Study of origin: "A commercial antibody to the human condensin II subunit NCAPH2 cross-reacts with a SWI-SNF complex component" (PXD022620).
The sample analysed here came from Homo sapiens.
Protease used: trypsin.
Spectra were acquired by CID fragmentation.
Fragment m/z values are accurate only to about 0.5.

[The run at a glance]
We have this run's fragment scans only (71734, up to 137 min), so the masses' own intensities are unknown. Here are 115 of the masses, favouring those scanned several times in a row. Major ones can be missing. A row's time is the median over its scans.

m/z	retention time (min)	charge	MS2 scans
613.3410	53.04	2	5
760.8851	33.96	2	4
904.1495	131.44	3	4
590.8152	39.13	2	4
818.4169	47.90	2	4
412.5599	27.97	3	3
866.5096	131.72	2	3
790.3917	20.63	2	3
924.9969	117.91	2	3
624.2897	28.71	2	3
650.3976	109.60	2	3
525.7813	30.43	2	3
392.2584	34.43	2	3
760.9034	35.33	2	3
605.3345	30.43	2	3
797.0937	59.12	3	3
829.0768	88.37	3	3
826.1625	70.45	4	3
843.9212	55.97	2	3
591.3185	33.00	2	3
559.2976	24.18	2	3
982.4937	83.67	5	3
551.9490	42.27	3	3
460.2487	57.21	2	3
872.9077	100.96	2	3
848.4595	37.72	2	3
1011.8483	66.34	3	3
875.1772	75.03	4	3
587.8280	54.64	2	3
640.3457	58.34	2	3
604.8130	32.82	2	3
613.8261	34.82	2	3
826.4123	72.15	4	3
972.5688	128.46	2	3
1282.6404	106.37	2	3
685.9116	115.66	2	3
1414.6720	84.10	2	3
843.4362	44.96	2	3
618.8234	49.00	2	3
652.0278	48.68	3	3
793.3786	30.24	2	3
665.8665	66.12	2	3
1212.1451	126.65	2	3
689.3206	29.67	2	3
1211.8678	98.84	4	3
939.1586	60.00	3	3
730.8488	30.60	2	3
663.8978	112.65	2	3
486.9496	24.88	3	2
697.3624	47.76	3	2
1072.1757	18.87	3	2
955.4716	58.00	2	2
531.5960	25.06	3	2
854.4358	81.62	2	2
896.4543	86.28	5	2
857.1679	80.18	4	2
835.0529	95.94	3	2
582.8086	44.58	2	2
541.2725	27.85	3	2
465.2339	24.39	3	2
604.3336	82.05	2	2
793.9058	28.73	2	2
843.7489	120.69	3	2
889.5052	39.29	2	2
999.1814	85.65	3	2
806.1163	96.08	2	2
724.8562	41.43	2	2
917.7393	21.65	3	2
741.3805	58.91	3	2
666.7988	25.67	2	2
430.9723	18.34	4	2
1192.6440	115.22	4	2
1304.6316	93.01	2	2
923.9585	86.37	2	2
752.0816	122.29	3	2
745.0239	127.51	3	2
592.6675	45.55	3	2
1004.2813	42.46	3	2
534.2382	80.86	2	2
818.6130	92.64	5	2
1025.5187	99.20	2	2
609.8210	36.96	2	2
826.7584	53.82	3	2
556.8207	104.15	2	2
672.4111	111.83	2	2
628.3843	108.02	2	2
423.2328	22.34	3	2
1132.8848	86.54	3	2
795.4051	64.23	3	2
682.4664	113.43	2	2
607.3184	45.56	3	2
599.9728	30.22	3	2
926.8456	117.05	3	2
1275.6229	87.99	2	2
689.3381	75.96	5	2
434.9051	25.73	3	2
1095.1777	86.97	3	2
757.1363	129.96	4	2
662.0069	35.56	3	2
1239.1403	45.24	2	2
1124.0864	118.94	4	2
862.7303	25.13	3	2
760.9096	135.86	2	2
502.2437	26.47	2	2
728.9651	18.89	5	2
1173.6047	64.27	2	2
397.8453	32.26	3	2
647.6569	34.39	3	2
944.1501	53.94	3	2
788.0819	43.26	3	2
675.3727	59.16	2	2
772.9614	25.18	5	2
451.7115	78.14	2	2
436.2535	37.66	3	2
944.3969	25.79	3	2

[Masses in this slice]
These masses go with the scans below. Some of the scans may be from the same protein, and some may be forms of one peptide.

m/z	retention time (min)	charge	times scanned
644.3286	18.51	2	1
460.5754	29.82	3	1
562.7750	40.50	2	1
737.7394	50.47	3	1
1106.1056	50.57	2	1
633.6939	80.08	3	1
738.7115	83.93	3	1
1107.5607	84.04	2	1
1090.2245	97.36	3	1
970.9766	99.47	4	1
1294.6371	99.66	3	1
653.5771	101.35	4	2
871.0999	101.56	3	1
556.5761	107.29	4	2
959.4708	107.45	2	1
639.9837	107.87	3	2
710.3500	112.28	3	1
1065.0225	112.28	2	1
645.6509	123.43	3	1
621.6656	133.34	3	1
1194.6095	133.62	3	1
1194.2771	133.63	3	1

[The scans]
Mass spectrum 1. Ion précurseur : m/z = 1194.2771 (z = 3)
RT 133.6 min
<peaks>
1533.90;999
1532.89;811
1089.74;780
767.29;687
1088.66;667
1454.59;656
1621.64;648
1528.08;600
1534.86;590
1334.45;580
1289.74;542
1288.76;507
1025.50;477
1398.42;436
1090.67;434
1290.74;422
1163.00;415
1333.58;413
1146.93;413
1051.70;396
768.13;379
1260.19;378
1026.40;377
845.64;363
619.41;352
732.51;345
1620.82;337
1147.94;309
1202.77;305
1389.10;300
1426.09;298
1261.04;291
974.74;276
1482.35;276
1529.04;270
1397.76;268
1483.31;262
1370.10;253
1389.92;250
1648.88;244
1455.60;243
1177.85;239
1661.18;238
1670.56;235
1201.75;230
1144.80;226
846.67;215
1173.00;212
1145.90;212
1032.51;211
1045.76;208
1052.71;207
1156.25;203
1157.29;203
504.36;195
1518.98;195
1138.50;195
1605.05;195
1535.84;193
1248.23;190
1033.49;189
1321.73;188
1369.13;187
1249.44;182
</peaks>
Explained peaks: 1532.89 is y13, 1089.74 is y19++, 1088.66 is y9, 1288.76 is y11, 1025.50 is b18++, 1333.58 is y23++, 845.64 is y7, 619.41 is y5, 732.51 is y6, 974.74 is y8, 1201.75 is y10, 846.67 is y7 isotope, 1032.51 is y18++, 504.36 is y4, 1369.13 is b24++
Peptide call: ELVGEFLQFVQLDKEASDPFSLNELLDELSR [0.90]
From: Condensin-2 complex subunit G2 (NCAPG2, Q86XI2)

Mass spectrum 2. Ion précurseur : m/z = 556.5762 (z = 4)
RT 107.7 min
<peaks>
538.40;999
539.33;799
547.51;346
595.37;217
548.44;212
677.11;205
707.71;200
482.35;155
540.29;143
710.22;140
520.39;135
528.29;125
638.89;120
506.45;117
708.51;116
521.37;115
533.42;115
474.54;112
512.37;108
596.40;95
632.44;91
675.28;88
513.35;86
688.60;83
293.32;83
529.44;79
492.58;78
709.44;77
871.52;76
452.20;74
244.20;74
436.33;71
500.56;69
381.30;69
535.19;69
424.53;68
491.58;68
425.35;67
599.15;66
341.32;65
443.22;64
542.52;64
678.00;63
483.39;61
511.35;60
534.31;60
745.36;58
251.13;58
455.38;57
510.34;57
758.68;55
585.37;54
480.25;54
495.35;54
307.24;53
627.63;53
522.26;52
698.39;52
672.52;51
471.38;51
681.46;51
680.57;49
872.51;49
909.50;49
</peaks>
Explained peaks: 595.37 is y5, 677.11 is b12++, 482.35 is y4, 638.89 is y10++, 533.42 is b5-H2O, 474.54 is b9++, 596.40 is y5 isotope, 688.60 is y11++, 244.20 is y2, 381.30 is y3, 483.39 is y4 isotope, 307.24 is b3-H2O
Peptide call: PVKPELALVYIEYLLTHPK [0.99]
From: Condensin-2 complex subunit G2 (NCAPG2, Q86XI2)

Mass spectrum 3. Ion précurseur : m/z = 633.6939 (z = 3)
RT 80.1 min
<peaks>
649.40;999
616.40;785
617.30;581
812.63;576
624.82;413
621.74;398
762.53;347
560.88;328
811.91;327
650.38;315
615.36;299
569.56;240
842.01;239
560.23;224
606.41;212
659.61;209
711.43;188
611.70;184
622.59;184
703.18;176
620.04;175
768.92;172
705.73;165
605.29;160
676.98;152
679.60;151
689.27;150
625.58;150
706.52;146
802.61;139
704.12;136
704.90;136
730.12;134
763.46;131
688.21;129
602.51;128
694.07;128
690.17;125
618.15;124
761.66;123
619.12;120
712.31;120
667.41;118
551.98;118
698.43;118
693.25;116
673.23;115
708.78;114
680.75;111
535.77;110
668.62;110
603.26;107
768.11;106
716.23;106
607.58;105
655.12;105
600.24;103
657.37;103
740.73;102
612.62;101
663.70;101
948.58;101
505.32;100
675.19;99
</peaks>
Explained peaks: 649.40 is y5, 762.53 is y6, 811.91 is y14++, 650.38 is y5 isotope, 569.56 is b10++, 605.29 is b5, 704.90 is y12++, 763.46 is y6 isotope, 761.66 is y13++, 948.58 is y8
Peptide call: LYTINKFASVLPEYLK [0.99]
From: Condensin-2 complex subunit G2 (NCAPG2, Q86XI2)

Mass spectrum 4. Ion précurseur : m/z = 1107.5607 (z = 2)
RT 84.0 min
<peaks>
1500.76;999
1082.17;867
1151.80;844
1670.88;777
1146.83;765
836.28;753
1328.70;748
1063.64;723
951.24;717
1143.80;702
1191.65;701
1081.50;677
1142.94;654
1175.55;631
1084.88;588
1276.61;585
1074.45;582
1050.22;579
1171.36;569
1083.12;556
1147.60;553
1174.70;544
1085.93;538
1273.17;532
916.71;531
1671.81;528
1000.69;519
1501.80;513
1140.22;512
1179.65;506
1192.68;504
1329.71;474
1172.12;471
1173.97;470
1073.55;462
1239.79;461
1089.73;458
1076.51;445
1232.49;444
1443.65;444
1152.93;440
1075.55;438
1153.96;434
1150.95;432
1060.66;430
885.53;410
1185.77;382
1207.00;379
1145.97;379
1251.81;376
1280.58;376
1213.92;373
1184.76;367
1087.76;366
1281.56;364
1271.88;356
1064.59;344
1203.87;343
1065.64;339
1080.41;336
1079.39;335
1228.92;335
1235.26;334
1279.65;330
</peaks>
Explained peaks: 1500.76 is y12, 1670.88 is y14, 1328.70 is y10, 1063.64 is y8, 951.24 is y16++, 1191.65 is y9, 1050.22 is y18++, 1671.81 is y14 isotope, 1000.69 is y17++, 1501.80 is y12 isotope, 1192.68 is y9 isotope, 1329.71 is y10 isotope, 1443.65 is y11, 885.53 is y15++, 1064.59 is y8 isotope
Peptide call: DVVMVGLGDHQFQMQLLQR [0.99]
From: Condensin-2 complex subunit G2 (NCAPG2, Q86XI2)

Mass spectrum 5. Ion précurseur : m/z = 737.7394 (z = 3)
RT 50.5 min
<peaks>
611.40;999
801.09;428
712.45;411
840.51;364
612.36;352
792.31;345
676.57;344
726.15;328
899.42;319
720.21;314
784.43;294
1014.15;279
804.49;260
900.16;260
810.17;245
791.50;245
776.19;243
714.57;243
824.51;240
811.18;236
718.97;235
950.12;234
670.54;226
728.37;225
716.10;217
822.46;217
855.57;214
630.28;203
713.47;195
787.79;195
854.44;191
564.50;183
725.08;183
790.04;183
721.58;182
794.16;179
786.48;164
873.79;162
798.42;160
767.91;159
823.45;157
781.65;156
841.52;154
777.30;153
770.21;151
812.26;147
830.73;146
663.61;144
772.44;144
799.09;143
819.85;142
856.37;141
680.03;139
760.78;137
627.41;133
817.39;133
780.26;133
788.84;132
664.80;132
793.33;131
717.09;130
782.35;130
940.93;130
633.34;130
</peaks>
Explained peaks: 611.40 is y6, 801.09 is b15++, 712.45 is y7, 840.51 is y8, 612.36 is y6 isotope, 676.57 is y19+++, 899.42 is y17++, 1014.15 is y19++, 791.50 is y15++, 855.57 is y16++, 713.47 is y7 isotope, 841.52 is y8 isotope
Peptide call: ALETSKADLESLLQTPGGKPR [0.90]
From: Condensin-2 complex subunit G2 (NCAPG2, Q86XI2)

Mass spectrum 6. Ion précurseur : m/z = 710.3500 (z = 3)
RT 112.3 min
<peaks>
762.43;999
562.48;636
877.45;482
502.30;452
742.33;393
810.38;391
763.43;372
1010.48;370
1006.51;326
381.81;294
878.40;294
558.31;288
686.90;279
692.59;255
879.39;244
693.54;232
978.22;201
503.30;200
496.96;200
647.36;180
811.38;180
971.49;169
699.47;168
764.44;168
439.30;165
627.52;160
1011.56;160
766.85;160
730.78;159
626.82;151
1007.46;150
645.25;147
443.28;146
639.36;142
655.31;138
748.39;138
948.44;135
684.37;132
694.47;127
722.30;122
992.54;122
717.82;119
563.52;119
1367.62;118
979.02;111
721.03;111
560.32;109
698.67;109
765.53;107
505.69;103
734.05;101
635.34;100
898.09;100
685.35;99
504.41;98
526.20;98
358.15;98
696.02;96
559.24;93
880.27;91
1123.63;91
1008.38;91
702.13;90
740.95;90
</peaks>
Explained peaks: 762.43 is y6, 562.48 is b9++, 877.45 is y7, 502.30 is y4, 742.33 is y12++, 810.38 is b6, 763.43 is y6 isotope, 1010.48 is b8, 1006.51 is y8, 381.81 is y6++, 878.40 is y7 isotope, 978.22 is b16++, 503.30 is y4 isotope, 496.96 is b8-H2O++, 647.36 is b5, 811.38 is b6 isotope, 439.30 is y7++, 1011.56 is b8 isotope, 626.82 is b10++, 1007.46 is y8 isotope, 684.37 is b11++, 1367.62 is b11, 560.32 is y9++, 505.69 is b8++, 1123.63 is b9
Peptide call: QFEELYSLLEDPYPMVR [0.90]
From: Condensin-2 complex subunit G2 (NCAPG2, Q86XI2)

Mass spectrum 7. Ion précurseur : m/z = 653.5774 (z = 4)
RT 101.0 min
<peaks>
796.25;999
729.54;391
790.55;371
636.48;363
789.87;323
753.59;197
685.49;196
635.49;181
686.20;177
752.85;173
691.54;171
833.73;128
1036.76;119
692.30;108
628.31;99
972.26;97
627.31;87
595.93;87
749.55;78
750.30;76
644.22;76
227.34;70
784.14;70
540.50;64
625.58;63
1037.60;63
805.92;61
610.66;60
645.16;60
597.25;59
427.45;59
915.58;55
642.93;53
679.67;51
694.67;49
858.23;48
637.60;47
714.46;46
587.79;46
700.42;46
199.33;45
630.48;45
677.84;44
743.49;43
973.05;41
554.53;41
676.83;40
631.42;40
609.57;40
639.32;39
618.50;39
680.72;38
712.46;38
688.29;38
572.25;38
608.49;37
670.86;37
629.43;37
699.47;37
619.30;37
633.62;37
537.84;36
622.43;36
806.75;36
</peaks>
Explained peaks: 685.49 is y11++, 635.49 is y5, 752.85 is b13++ or y19+++, 691.54 is y17+++, 833.73 is y21+++, 1036.76 is y17++ or b18-H2O++, 628.31 is y10++, 972.26 is y16++, 749.55 is y12++, 227.34 is b2, 540.50 is b5, 427.45 is b4, 199.33 is a2, 618.50 is y5-NH3
Peptide call: ILEAIENDCIQDFMFHGIHLPR [0.90]
From: Condensin-2 complex subunit G2 (NCAPG2, Q86XI2)

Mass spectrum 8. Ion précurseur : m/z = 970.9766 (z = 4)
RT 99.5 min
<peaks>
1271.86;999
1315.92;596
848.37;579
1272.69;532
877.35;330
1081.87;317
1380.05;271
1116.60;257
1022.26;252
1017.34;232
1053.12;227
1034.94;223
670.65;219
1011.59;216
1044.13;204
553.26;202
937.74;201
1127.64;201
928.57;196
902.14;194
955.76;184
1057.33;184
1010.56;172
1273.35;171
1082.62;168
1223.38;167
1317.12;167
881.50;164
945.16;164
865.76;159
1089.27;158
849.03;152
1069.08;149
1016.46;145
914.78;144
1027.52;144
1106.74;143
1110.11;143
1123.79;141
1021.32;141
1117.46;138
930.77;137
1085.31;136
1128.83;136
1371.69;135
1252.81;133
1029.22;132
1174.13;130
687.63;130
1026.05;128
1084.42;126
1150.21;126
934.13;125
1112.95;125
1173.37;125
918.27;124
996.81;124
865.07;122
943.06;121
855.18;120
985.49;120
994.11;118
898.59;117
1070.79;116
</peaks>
Explained peaks: 1271.86 is y23++, 848.37 is y23+++, 877.35 is y24+++, 670.65 is b12++, 1011.59 is b18++, 1010.56 is b9, 1223.38 is y22++, 1123.79 is b10, 930.77 is y17++, 1252.81 is b11, 918.27 is y8
Peptide call: LKNLLTDVLLESPVDGWQVVEAQGEDNMETEHGSK [0.90]
From: Condensin-2 complex subunit G2 (NCAPG2, Q86XI2)

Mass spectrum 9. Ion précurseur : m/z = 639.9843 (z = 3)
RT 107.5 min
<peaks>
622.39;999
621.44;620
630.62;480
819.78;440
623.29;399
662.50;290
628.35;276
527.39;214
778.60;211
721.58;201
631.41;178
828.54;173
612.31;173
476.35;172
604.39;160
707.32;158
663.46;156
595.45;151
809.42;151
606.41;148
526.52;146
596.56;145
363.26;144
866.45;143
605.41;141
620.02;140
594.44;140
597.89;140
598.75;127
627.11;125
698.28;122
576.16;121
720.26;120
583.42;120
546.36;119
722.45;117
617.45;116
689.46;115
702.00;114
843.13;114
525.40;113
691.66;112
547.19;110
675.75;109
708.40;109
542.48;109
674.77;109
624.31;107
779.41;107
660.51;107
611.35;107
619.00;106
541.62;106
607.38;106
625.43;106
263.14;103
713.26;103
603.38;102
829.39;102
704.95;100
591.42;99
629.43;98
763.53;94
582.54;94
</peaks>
Explained peaks: 778.60 is b13++, 828.54 is y14++, 476.35 is y4, 707.32 is b6, 809.42 is y6, 606.41 is y10++, 363.26 is y3, 866.45 is y7, 843.13 is b14++, 263.14 is b2
Peptide call: VYLSMLEDTGFWLESK [0.99]
From: Condensin-2 complex subunit G2 (NCAPG2, Q86XI2)

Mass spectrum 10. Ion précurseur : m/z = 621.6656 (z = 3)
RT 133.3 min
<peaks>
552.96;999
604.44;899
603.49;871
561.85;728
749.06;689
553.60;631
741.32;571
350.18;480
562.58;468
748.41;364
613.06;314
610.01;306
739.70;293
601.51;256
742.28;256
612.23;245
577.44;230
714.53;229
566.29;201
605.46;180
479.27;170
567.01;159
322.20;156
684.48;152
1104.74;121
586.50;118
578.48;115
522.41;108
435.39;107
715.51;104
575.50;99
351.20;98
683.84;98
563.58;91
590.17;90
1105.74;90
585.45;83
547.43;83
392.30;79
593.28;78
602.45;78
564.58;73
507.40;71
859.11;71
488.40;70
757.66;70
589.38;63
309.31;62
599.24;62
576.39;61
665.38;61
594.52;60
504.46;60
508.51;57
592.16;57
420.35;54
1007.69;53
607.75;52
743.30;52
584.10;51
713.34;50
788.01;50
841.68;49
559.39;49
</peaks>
Explained peaks: 561.85 is y10++, 741.32 is b5, 350.18 is b2, 601.51 is y5, 742.28 is b5 isotope, 714.53 is y6, 566.29 is b9-H2O++, 479.27 is b3, 322.20 is a2, 1104.74 is y10-H2O, 715.51 is y6 isotope, 575.50 is b9++, 351.20 is b2 isotope, 1105.74 is y10-H2O isotope, 602.45 is y5 isotope, 859.11 is b14++, 488.40 is y4, 757.66 is y13++, 504.46 is y9-H2O++, 1007.69 is y9-H2O, 713.34 is a5
Peptide call: YWEMMPPTILIDLLK [0.99]
From: Condensin-2 complex subunit G2 (NCAPG2, Q86XI2)

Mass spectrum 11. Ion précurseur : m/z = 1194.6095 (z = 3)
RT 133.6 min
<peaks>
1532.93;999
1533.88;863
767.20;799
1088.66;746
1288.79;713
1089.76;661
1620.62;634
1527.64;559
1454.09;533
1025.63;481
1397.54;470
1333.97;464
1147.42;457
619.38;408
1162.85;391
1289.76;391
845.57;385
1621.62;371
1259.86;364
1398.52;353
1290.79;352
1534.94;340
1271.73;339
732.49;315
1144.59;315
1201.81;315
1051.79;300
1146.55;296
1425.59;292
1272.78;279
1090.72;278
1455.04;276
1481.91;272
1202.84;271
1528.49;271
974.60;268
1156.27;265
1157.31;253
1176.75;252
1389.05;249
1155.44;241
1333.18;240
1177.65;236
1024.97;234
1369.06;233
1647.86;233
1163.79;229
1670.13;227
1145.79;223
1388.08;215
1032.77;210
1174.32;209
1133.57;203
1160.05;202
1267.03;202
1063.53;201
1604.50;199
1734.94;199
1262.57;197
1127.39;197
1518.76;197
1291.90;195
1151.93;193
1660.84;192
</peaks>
Explained peaks: 1532.93 is y13, 1533.88 is y13 isotope, 767.20 is y13++, 1088.66 is y9, 1288.79 is y11, 1620.62 is y28++, 1527.64 is y26++, 1454.09 is y25++, 1397.54 is y24++, 1147.42 is b20++, 619.38 is y5, 1162.85 is b10, 1289.76 is y11 isotope, 845.57 is y7, 1259.86 is y22++, 732.49 is y6, 1201.81 is y10, 1425.59 is b25++, 1481.91 is b26++, 1202.84 is y10 isotope, 974.60 is y8, 1333.18 is y23++, 1024.97 is b18++, 1369.06 is b24++, 1647.86 is y14, 1163.79 is b10 isotope, 1670.13 is y29++, 1063.53 is b9, 1734.94 is y15
Peptide call: ELVGEFLQFVQLDKEASDPFSLNELLDELSR isolated at M+1 [0.25] / ELVGEFLQFVQLDKEASDPFSLN[Deamidated]ELLDELSR [0.25]
From: Condensin-2 complex subunit G2 (NCAPG2, Q86XI2), if the peptide is right

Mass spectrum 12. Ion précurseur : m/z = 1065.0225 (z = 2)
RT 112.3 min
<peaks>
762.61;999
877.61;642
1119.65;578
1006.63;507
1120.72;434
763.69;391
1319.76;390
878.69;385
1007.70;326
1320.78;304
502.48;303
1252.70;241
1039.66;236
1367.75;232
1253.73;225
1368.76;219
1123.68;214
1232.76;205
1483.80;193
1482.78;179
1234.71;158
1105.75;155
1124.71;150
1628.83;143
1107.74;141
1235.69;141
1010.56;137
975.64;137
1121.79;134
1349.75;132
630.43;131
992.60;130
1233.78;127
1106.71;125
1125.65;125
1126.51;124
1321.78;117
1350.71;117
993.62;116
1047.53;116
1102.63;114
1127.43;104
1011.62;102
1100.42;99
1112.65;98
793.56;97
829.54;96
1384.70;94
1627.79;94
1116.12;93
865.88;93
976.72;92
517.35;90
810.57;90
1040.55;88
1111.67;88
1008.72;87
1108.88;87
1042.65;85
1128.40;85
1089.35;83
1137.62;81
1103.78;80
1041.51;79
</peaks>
The same neutral mass as scan 6, at another charge and at about the same time. Recurring here: that scan's b6, b8, b9, b11, y4, y6, y7 and y8.
Explained peaks: 762.61 is y6, 877.61 is y7, 1119.65 is y9, 1006.63 is y8, 1120.72 is y9 isotope, 763.69 is y6 isotope, 1319.76 is y11, 878.69 is y7 isotope, 1007.70 is y8 isotope, 1320.78 is y11 isotope, 502.48 is y4, 1252.70 is b10, 1367.75 is b11, 1253.73 is b10 isotope, 1368.76 is b11 isotope, 1123.68 is b9, 1232.76 is y10, 1483.80 is y12 isotope, 1482.78 is y12, 1234.71 is b10-H2O, 1105.75 is b9-H2O, 1124.71 is b9 isotope, 1010.56 is b8, 1349.75 is b11-H2O, 630.43 is b5-NH3, 992.60 is b8-H2O, 1233.78 is y10 isotope, 1106.71 is b9-H2O isotope, 1102.63 is y9-NH3, 1011.62 is b8 isotope, 1627.79 is b13, 517.35 is b4-NH3, 810.57 is b6, 1103.78 is y9-NH3 isotope
Peptide call: QFEELYSLLEDPYPMVR [0.99]
From: Condensin-2 complex subunit G2 (NCAPG2, Q86XI2)

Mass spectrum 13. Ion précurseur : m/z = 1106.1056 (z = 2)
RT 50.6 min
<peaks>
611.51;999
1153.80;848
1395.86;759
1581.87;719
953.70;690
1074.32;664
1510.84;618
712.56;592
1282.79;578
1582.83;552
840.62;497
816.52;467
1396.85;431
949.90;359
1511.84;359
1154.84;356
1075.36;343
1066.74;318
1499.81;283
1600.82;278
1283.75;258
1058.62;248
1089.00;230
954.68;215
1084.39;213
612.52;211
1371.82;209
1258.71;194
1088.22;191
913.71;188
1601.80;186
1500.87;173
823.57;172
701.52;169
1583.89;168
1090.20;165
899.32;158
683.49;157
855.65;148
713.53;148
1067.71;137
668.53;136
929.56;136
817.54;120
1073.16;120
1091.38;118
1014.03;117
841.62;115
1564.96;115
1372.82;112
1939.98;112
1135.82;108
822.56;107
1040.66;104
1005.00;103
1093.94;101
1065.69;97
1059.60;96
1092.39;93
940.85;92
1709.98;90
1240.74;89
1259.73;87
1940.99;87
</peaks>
Same neutral mass as scan 5, at another charge and at about the same time. Recurring here: scan 5's y6, y7, y8, y16++ and y17++.
Explained peaks: 611.51 is y6, 1153.80 is y11, 1395.86 is y13, 1581.87 is y15, 953.70 is y9, 1510.84 is y14, 712.56 is y7, 1282.79 is y12, 1582.83 is y15 isotope, 840.62 is y8, 816.52 is b8, 1396.85 is y13 isotope, 949.90 is y18++, 1511.84 is y14 isotope, 1154.84 is y11 isotope, 1066.74 is y10, 1499.81 is b14, 1600.82 is b15, 1283.75 is y12 isotope, 1058.62 is b10, 954.68 is y9 isotope, 1371.82 is b13, 1258.71 is b12, 1601.80 is b15 isotope, 1500.87 is b14 isotope, 823.57 is y8-NH3, 701.52 is b7, 899.32 is y17++, 683.49 is b7-H2O, 855.65 is y16++, 713.53 is y7 isotope, 1067.71 is y10 isotope, 929.56 is b9, 817.54 is b8 isotope, 841.62 is y8 isotope, 1564.96 is y15-NH3, 1372.82 is b13 isotope, 1939.98 is b19, 1135.82 is y11-H2O, 822.56 is y8-H2O, 1040.66 is b10-H2O, 1059.60 is b10 isotope, 1709.98 is y16, 1240.74 is b12-H2O, 1259.73 is b12 isotope, 1940.99 is b19 isotope
Peptide call: ALETSKADLESLLQTPGGKPR [0.99]
From: Condensin-2 complex subunit G2 (NCAPG2, Q86XI2)

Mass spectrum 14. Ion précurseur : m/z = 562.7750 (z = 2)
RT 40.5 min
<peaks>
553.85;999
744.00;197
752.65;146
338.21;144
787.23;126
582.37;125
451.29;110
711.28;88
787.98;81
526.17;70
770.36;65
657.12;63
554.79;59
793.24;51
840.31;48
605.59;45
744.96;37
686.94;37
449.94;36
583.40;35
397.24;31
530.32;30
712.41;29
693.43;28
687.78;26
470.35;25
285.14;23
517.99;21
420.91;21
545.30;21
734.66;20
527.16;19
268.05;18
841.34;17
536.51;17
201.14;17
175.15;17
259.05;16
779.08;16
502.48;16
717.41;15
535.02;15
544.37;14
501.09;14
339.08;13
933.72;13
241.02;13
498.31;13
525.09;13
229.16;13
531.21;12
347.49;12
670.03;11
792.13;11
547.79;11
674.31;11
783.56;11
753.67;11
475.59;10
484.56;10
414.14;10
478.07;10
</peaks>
Explained peaks: 553.85 is p-H2O++, 338.21 is y2, 787.23 is b7, 582.37 is y4, 451.29 is y3, 711.28 is y5, 526.17 is b5-NH3, 770.36 is b7-NH3, 657.12 is b6-NH3, 840.31 is y6, 583.40 is y4 isotope, 397.24 is b4-NH3, 712.41 is y5 isotope, 693.43 is y5-H2O, 470.35 is y7++, 285.14 is b3, 420.91 is y6++, 527.16 is b5-NH3 isotope, 841.34 is y6 isotope
Peptide call: QGVEEMLYR [0.99]
From: Condensin-2 complex subunit G2 (NCAPG2, Q86XI2)

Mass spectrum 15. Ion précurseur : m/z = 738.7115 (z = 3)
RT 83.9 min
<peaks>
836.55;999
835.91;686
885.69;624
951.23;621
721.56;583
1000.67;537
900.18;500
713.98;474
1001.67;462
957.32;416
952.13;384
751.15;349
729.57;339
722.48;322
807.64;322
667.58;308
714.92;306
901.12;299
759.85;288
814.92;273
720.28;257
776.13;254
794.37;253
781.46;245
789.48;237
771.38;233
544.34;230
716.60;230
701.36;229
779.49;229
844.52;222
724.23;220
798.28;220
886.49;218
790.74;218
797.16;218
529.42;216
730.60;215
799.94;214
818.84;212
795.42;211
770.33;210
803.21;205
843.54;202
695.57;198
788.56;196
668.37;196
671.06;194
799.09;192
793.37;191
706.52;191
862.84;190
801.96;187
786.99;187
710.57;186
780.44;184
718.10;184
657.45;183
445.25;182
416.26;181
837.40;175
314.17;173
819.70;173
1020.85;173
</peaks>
The same neutral mass as scan 4, in a different charge state and at about the same time. Recurring here: scan 4's y15++, y16++ and y17++.
Explained peaks: 835.91 is y14++, 885.69 is y15++, 951.23 is y16++, 1000.67 is y17++, 900.18 is b16++, 713.98 is b13++, 751.15 is y12++, 807.64 is y13++, 667.58 is y17+++, 771.38 is b8, 544.34 is b5, 779.49 is b14++, 529.42 is y4, 843.54 is b15++, 788.56 is y6, 657.45 is y5, 445.25 is b4, 416.26 is y3, 314.17 is b3, 1020.85 is b18++
Peptide call: DVVMVGLGDHQFQMQLLQR [0.99]
From: Condensin-2 complex subunit G2 (NCAPG2, Q86XI2)

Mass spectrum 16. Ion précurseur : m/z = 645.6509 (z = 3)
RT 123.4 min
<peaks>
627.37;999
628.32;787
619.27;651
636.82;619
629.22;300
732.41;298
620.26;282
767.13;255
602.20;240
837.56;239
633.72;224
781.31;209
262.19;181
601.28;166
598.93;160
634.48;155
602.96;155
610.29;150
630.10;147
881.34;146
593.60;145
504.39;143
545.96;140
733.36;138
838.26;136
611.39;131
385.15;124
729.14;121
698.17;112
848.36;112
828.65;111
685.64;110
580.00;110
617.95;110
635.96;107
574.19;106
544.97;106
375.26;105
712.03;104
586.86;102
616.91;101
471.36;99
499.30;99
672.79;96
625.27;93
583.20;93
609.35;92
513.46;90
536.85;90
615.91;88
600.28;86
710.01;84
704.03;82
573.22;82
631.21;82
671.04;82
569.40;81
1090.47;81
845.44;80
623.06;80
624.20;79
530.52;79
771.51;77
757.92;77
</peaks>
Relative to scan 1, the neutral mass is about 1645.88 Da lighter. The peaks in common include that scan's y4, y5, y6 and y7. Shifted by that mass, divided by the ion's charge: that scan's b24++ to 545.96 (b10++ here).
Explained peaks: 619.27 is y5, 732.41 is y6, 620.26 is y5 isotope, 767.13 is y13++, 837.56 is b15++, 262.19 is y2, 601.28 is y10++ or y5-H2O, 504.39 is y4, 545.96 is b10++, 733.36 is y6 isotope, 385.15 is b4-H2O, 544.97 is y9++, 375.26 is y3, 1090.47 is b10, 845.44 is y7, 757.92 is y13-H2O++
Peptide call: EASDPFSLNELLDELSR [0.99]
From: Condensin-2 complex subunit G2 (NCAPG2, Q86XI2)

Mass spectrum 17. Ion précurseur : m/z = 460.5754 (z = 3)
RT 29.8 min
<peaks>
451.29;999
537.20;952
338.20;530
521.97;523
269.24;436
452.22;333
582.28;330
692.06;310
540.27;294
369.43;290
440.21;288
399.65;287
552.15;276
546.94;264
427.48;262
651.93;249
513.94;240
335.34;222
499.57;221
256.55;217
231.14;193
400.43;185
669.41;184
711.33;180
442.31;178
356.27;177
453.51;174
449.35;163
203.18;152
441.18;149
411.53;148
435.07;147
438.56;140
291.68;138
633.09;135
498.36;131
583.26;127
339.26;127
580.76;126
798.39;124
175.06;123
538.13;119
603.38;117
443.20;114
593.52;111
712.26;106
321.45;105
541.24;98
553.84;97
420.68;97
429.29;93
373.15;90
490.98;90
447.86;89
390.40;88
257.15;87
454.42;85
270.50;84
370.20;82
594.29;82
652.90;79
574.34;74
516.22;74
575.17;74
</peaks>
Compared with scan 14, the neutral mass is about 255.17 Da heavier. The peaks in common include that scan's y2, y3, y4, y5 and y6++. Shifted by that mass: that scan's b3 to 540.27 (b5 here).
Explained peaks: 451.29 is y3, 338.20 is y2, 521.97 is b9++, 452.22 is y3 isotope, 582.28 is y4, 540.27 is b5, 399.65 is b7++, 335.34 is b6++, 669.41 is b6, 711.33 is y5, 356.27 is a3 or y5++, 583.26 is y4 isotope, 798.39 is b7, 175.06 is y1, 603.38 is b10++, 712.26 is y5 isotope, 541.24 is b5 isotope, 420.68 is y6++
Peptide call: VRQGVEEMLYR [0.99]
From: Condensin-2 complex subunit G2 (NCAPG2, Q86XI2)

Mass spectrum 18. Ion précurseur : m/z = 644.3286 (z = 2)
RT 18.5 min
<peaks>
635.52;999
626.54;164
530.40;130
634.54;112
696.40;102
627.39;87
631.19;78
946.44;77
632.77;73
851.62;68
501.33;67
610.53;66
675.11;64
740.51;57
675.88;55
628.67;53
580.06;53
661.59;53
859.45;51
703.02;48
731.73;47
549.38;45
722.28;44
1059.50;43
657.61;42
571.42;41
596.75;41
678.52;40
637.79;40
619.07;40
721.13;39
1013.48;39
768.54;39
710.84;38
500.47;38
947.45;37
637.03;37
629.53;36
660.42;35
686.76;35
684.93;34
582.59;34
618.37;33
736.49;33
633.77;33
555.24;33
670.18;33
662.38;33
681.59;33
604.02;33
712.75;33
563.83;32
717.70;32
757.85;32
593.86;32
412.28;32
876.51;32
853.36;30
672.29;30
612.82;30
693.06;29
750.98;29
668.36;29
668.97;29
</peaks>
Explained peaks: 635.52 is p-H2O++, 530.40 is y8++, 696.40 is y5, 946.44 is y7, 859.45 is y6, 549.38 is y4, 1059.50 is y8, 1013.48 is b8, 947.45 is y7 isotope, 412.28 is y3, 876.51 is b7
Peptide call: EVLSYFHHQK [0.99]
From: Condensin-2 complex subunit G2 (NCAPG2, Q86XI2)

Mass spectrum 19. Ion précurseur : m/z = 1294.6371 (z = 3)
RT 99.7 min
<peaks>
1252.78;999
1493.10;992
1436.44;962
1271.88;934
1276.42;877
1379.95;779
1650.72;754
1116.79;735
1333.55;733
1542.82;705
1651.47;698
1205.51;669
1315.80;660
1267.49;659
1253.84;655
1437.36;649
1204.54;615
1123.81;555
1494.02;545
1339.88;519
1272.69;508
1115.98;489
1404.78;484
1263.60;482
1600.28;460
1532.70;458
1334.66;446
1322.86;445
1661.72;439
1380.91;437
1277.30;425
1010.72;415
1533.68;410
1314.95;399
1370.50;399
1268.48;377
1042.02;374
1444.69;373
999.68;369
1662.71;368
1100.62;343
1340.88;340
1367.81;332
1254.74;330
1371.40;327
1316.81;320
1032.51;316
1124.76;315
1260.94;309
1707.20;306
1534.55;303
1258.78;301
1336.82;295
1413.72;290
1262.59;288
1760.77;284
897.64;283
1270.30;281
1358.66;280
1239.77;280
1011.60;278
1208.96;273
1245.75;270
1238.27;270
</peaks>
Explained peaks: 1252.78 is b11, 1493.10 is y27++, 1436.44 is y26++, 1271.88 is y23++, 1276.42 is y11, 1379.95 is y25++, 1650.72 is y30++ or b15, 1333.55 is y12, 1253.84 is b11 isotope, 1123.81 is b10, 1339.88 is b12, 1115.98 is y20++, 1532.70 is y14, 1334.66 is y12 isotope, 1661.72 is y15, 1277.30 is y11 isotope, 1010.72 is b9, 1533.68 is y14 isotope, 1314.95 is y24++, 1662.71 is y15 isotope, 1340.88 is b12 isotope, 1367.81 is b25++, 1032.51 is y9, 1124.76 is b10 isotope, 1707.20 is y31++, 1262.59 is y23-H2O++, 1760.77 is y16, 897.64 is b8, 1358.66 is b25-H2O++, 1239.77 is b34-H2O+++, 1245.75 is b34+++
Peptide call: LKNLLTDVLLESPVDGWQVVEAQGEDNMETEHGSK isolated at M+1 [0.40] / LKNLLTDVLLESPVDGWQ[Deamidated]VVEAQGEDNMETEHGSK [0.05] / LKNLLTDVLLESPVDGWQVVEAQ[Deamidated]GEDNMETEHGSK [0.05]
From: Condensin-2 complex subunit G2 (NCAPG2, Q86XI2), if the peptide is right

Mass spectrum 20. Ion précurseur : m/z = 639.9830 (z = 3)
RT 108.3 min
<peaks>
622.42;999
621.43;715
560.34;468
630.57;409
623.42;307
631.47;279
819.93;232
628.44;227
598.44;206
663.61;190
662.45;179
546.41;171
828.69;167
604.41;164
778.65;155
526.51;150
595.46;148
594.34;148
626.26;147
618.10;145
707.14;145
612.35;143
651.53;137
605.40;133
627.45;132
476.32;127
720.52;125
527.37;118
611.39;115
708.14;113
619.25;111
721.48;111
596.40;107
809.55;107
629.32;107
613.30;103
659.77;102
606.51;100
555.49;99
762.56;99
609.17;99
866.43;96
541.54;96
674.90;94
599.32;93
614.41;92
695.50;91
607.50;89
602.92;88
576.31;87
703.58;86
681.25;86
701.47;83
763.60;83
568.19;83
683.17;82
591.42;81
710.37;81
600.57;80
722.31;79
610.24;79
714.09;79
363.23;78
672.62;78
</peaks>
The same precursor as scan 9. Recurring here: that scan's b13++, y3, y6, y7 and y14++.
Explained peaks: 662.45 is y5, 828.69 is y14++, 778.65 is b13++, 594.34 is b5, 476.32 is y4 or b8++, 809.55 is y6, 555.49 is b10++, 866.43 is y7, 363.23 is y3
Peptide call: VYLSMLEDTGFWLESK [0.90]
From: Condensin-2 complex subunit G2 (NCAPG2, Q86XI2)

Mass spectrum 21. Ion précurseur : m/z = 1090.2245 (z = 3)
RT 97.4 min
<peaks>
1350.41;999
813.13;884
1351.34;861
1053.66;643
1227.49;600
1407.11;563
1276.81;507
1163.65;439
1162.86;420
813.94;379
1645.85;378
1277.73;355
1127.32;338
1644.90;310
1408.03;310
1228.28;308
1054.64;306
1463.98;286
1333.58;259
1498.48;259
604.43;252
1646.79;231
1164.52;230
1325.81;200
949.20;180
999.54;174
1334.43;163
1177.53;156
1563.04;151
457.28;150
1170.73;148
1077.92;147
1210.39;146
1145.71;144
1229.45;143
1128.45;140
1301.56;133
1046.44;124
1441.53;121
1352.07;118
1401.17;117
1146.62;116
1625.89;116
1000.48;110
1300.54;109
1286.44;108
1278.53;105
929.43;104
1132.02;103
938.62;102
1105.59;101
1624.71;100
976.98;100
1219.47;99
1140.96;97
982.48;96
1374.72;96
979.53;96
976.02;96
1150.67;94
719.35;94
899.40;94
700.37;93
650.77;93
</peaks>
Explained peaks: 1350.41 is y23++, 813.13 is y14++, 1053.66 is y18++ or b19++, 1227.49 is y21++, 1407.11 is y24++, 1276.81 is y22++, 1163.65 is y10 or b11, 1162.86 is y20++, 1645.85 is b15 isotope, 1127.32 is y19++, 1644.90 is b15, 1333.58 is b24++, 604.43 is y5, 999.54 is b10-NH3 or y26+++, 457.28 is b5, 1210.39 is b22++, 1145.71 is b21++ or b11-H2O, 1441.53 is b26++, 1625.89 is y14 isotope, 1300.54 is y11, 1624.71 is y14, 979.53 is y8, 976.02 is y25+++ or b18-H2O++, 719.35 is y6, 700.37 is b7-NH3
Peptide call: SNAALLFVEAFPIRDPNLHAIEMDSEIQK [0.99]
From: Condensin-2 complex subunit G2 (NCAPG2, Q86XI2)

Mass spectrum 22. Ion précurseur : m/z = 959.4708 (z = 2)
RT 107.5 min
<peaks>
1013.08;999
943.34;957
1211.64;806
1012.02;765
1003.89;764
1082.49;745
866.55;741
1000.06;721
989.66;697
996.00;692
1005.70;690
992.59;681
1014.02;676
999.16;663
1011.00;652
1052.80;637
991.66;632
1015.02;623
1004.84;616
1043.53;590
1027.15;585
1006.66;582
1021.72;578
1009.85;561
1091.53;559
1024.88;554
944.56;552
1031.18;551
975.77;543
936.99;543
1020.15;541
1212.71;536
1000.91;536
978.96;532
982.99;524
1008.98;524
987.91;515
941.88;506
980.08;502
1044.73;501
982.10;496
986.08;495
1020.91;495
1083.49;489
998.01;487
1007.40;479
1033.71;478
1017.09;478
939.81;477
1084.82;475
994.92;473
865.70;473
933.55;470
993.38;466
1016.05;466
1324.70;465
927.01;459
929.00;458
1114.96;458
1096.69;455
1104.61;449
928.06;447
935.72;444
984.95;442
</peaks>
Explained peaks: 1211.64 is y10, 1082.49 is y9, 866.55 is y7, 1212.71 is y10 isotope, 1083.49 is y9 isotope, 1324.70 is y11
Peptide call: VYLSMLEDTGFWLESK [0.90]
From: Condensin-2 complex subunit G2 (NCAPG2, Q86XI2)

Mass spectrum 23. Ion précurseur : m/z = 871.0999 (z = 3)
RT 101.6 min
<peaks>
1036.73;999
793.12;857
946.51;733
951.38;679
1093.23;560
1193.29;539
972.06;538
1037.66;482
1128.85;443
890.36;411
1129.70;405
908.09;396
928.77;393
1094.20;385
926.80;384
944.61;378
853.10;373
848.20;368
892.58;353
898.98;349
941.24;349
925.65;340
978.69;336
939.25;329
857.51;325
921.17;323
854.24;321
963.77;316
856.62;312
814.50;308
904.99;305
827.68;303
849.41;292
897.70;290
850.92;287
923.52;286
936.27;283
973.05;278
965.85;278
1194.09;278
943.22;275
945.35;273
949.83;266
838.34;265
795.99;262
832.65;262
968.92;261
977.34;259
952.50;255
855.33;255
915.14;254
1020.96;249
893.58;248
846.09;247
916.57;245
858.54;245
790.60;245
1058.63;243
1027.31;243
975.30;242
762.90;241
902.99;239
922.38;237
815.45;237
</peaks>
Explained peaks: 1093.23 is y18++, 1193.29 is y20++, 972.06 is y16++, 1128.85 is y19++, 857.51 is y14++, 915.14 is y15++
Peptide call: ILEAIENDCIQDFMFHGIHLPR [0.90]
From: Condensin-2 complex subunit G2 (NCAPG2, Q86XI2)

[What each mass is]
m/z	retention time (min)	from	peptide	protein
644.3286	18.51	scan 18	EVLSYFHHQK	NCAPG2
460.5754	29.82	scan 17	VRQGVEEMLYR	NCAPG2
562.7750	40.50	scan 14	QGVEEMLYR	NCAPG2
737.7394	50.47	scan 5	ALETSKADLESLLQTPGGKPR	NCAPG2
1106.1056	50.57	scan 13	ALETSKADLESLLQTPGGKPR	NCAPG2
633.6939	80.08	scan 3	LYTINKFASVLPEYLK	NCAPG2
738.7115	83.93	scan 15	DVVMVGLGDHQFQMQLLQR	NCAPG2
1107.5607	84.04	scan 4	DVVMVGLGDHQFQMQLLQR	NCAPG2
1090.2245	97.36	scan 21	SNAALLFVEAFPIRDPNLHAIEMDSEIQK	NCAPG2
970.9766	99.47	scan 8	LKNLLTDVLLESPVDGWQVVEAQGEDNMETEHGSK	NCAPG2
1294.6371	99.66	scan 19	LKNLLTDVLLESPVDGWQVVEAQGEDNMETEHGSK isolated at M+1 (only a guess)	NCAPG2, if the peptide is right
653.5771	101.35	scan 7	ILEAIENDCIQDFMFHGIHLPR	NCAPG2
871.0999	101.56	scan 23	ILEAIENDCIQDFMFHGIHLPR	NCAPG2
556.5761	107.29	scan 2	PVKPELALVYIEYLLTHPK	NCAPG2
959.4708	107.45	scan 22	VYLSMLEDTGFWLESK	NCAPG2
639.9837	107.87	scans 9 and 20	VYLSMLEDTGFWLESK	NCAPG2
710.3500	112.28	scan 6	QFEELYSLLEDPYPMVR	NCAPG2
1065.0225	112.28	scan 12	QFEELYSLLEDPYPMVR	NCAPG2
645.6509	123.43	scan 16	EASDPFSLNELLDELSR	NCAPG2
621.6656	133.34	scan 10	YWEMMPPTILIDLLK	NCAPG2
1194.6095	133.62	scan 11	ELVGEFLQFVQLDKEASDPFSLNELLDELSR isolated at M+1 (only a guess)	NCAPG2, if the peptide is right
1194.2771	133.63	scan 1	ELVGEFLQFVQLDKEASDPFSLNELLDELSR	NCAPG2

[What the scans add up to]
- Scans 1, 2, 3, 4, 5, 6, 7, 8, 9, 10, 12, 13, 14, 15, 16, 17, 18, 20, 21, 22 and 23: 15 peptides of Condensin-2 complex subunit G2 (NCAPG2, Q86XI2). These scans cover residues 14-44, 54-88, 277-298, 308-317, 319-329, 348-393, 407-421, 645-660, 754-772, 791-811, 842-857 and 890-908 of its 1143 residues. Scans 11 and 19 may belong here too.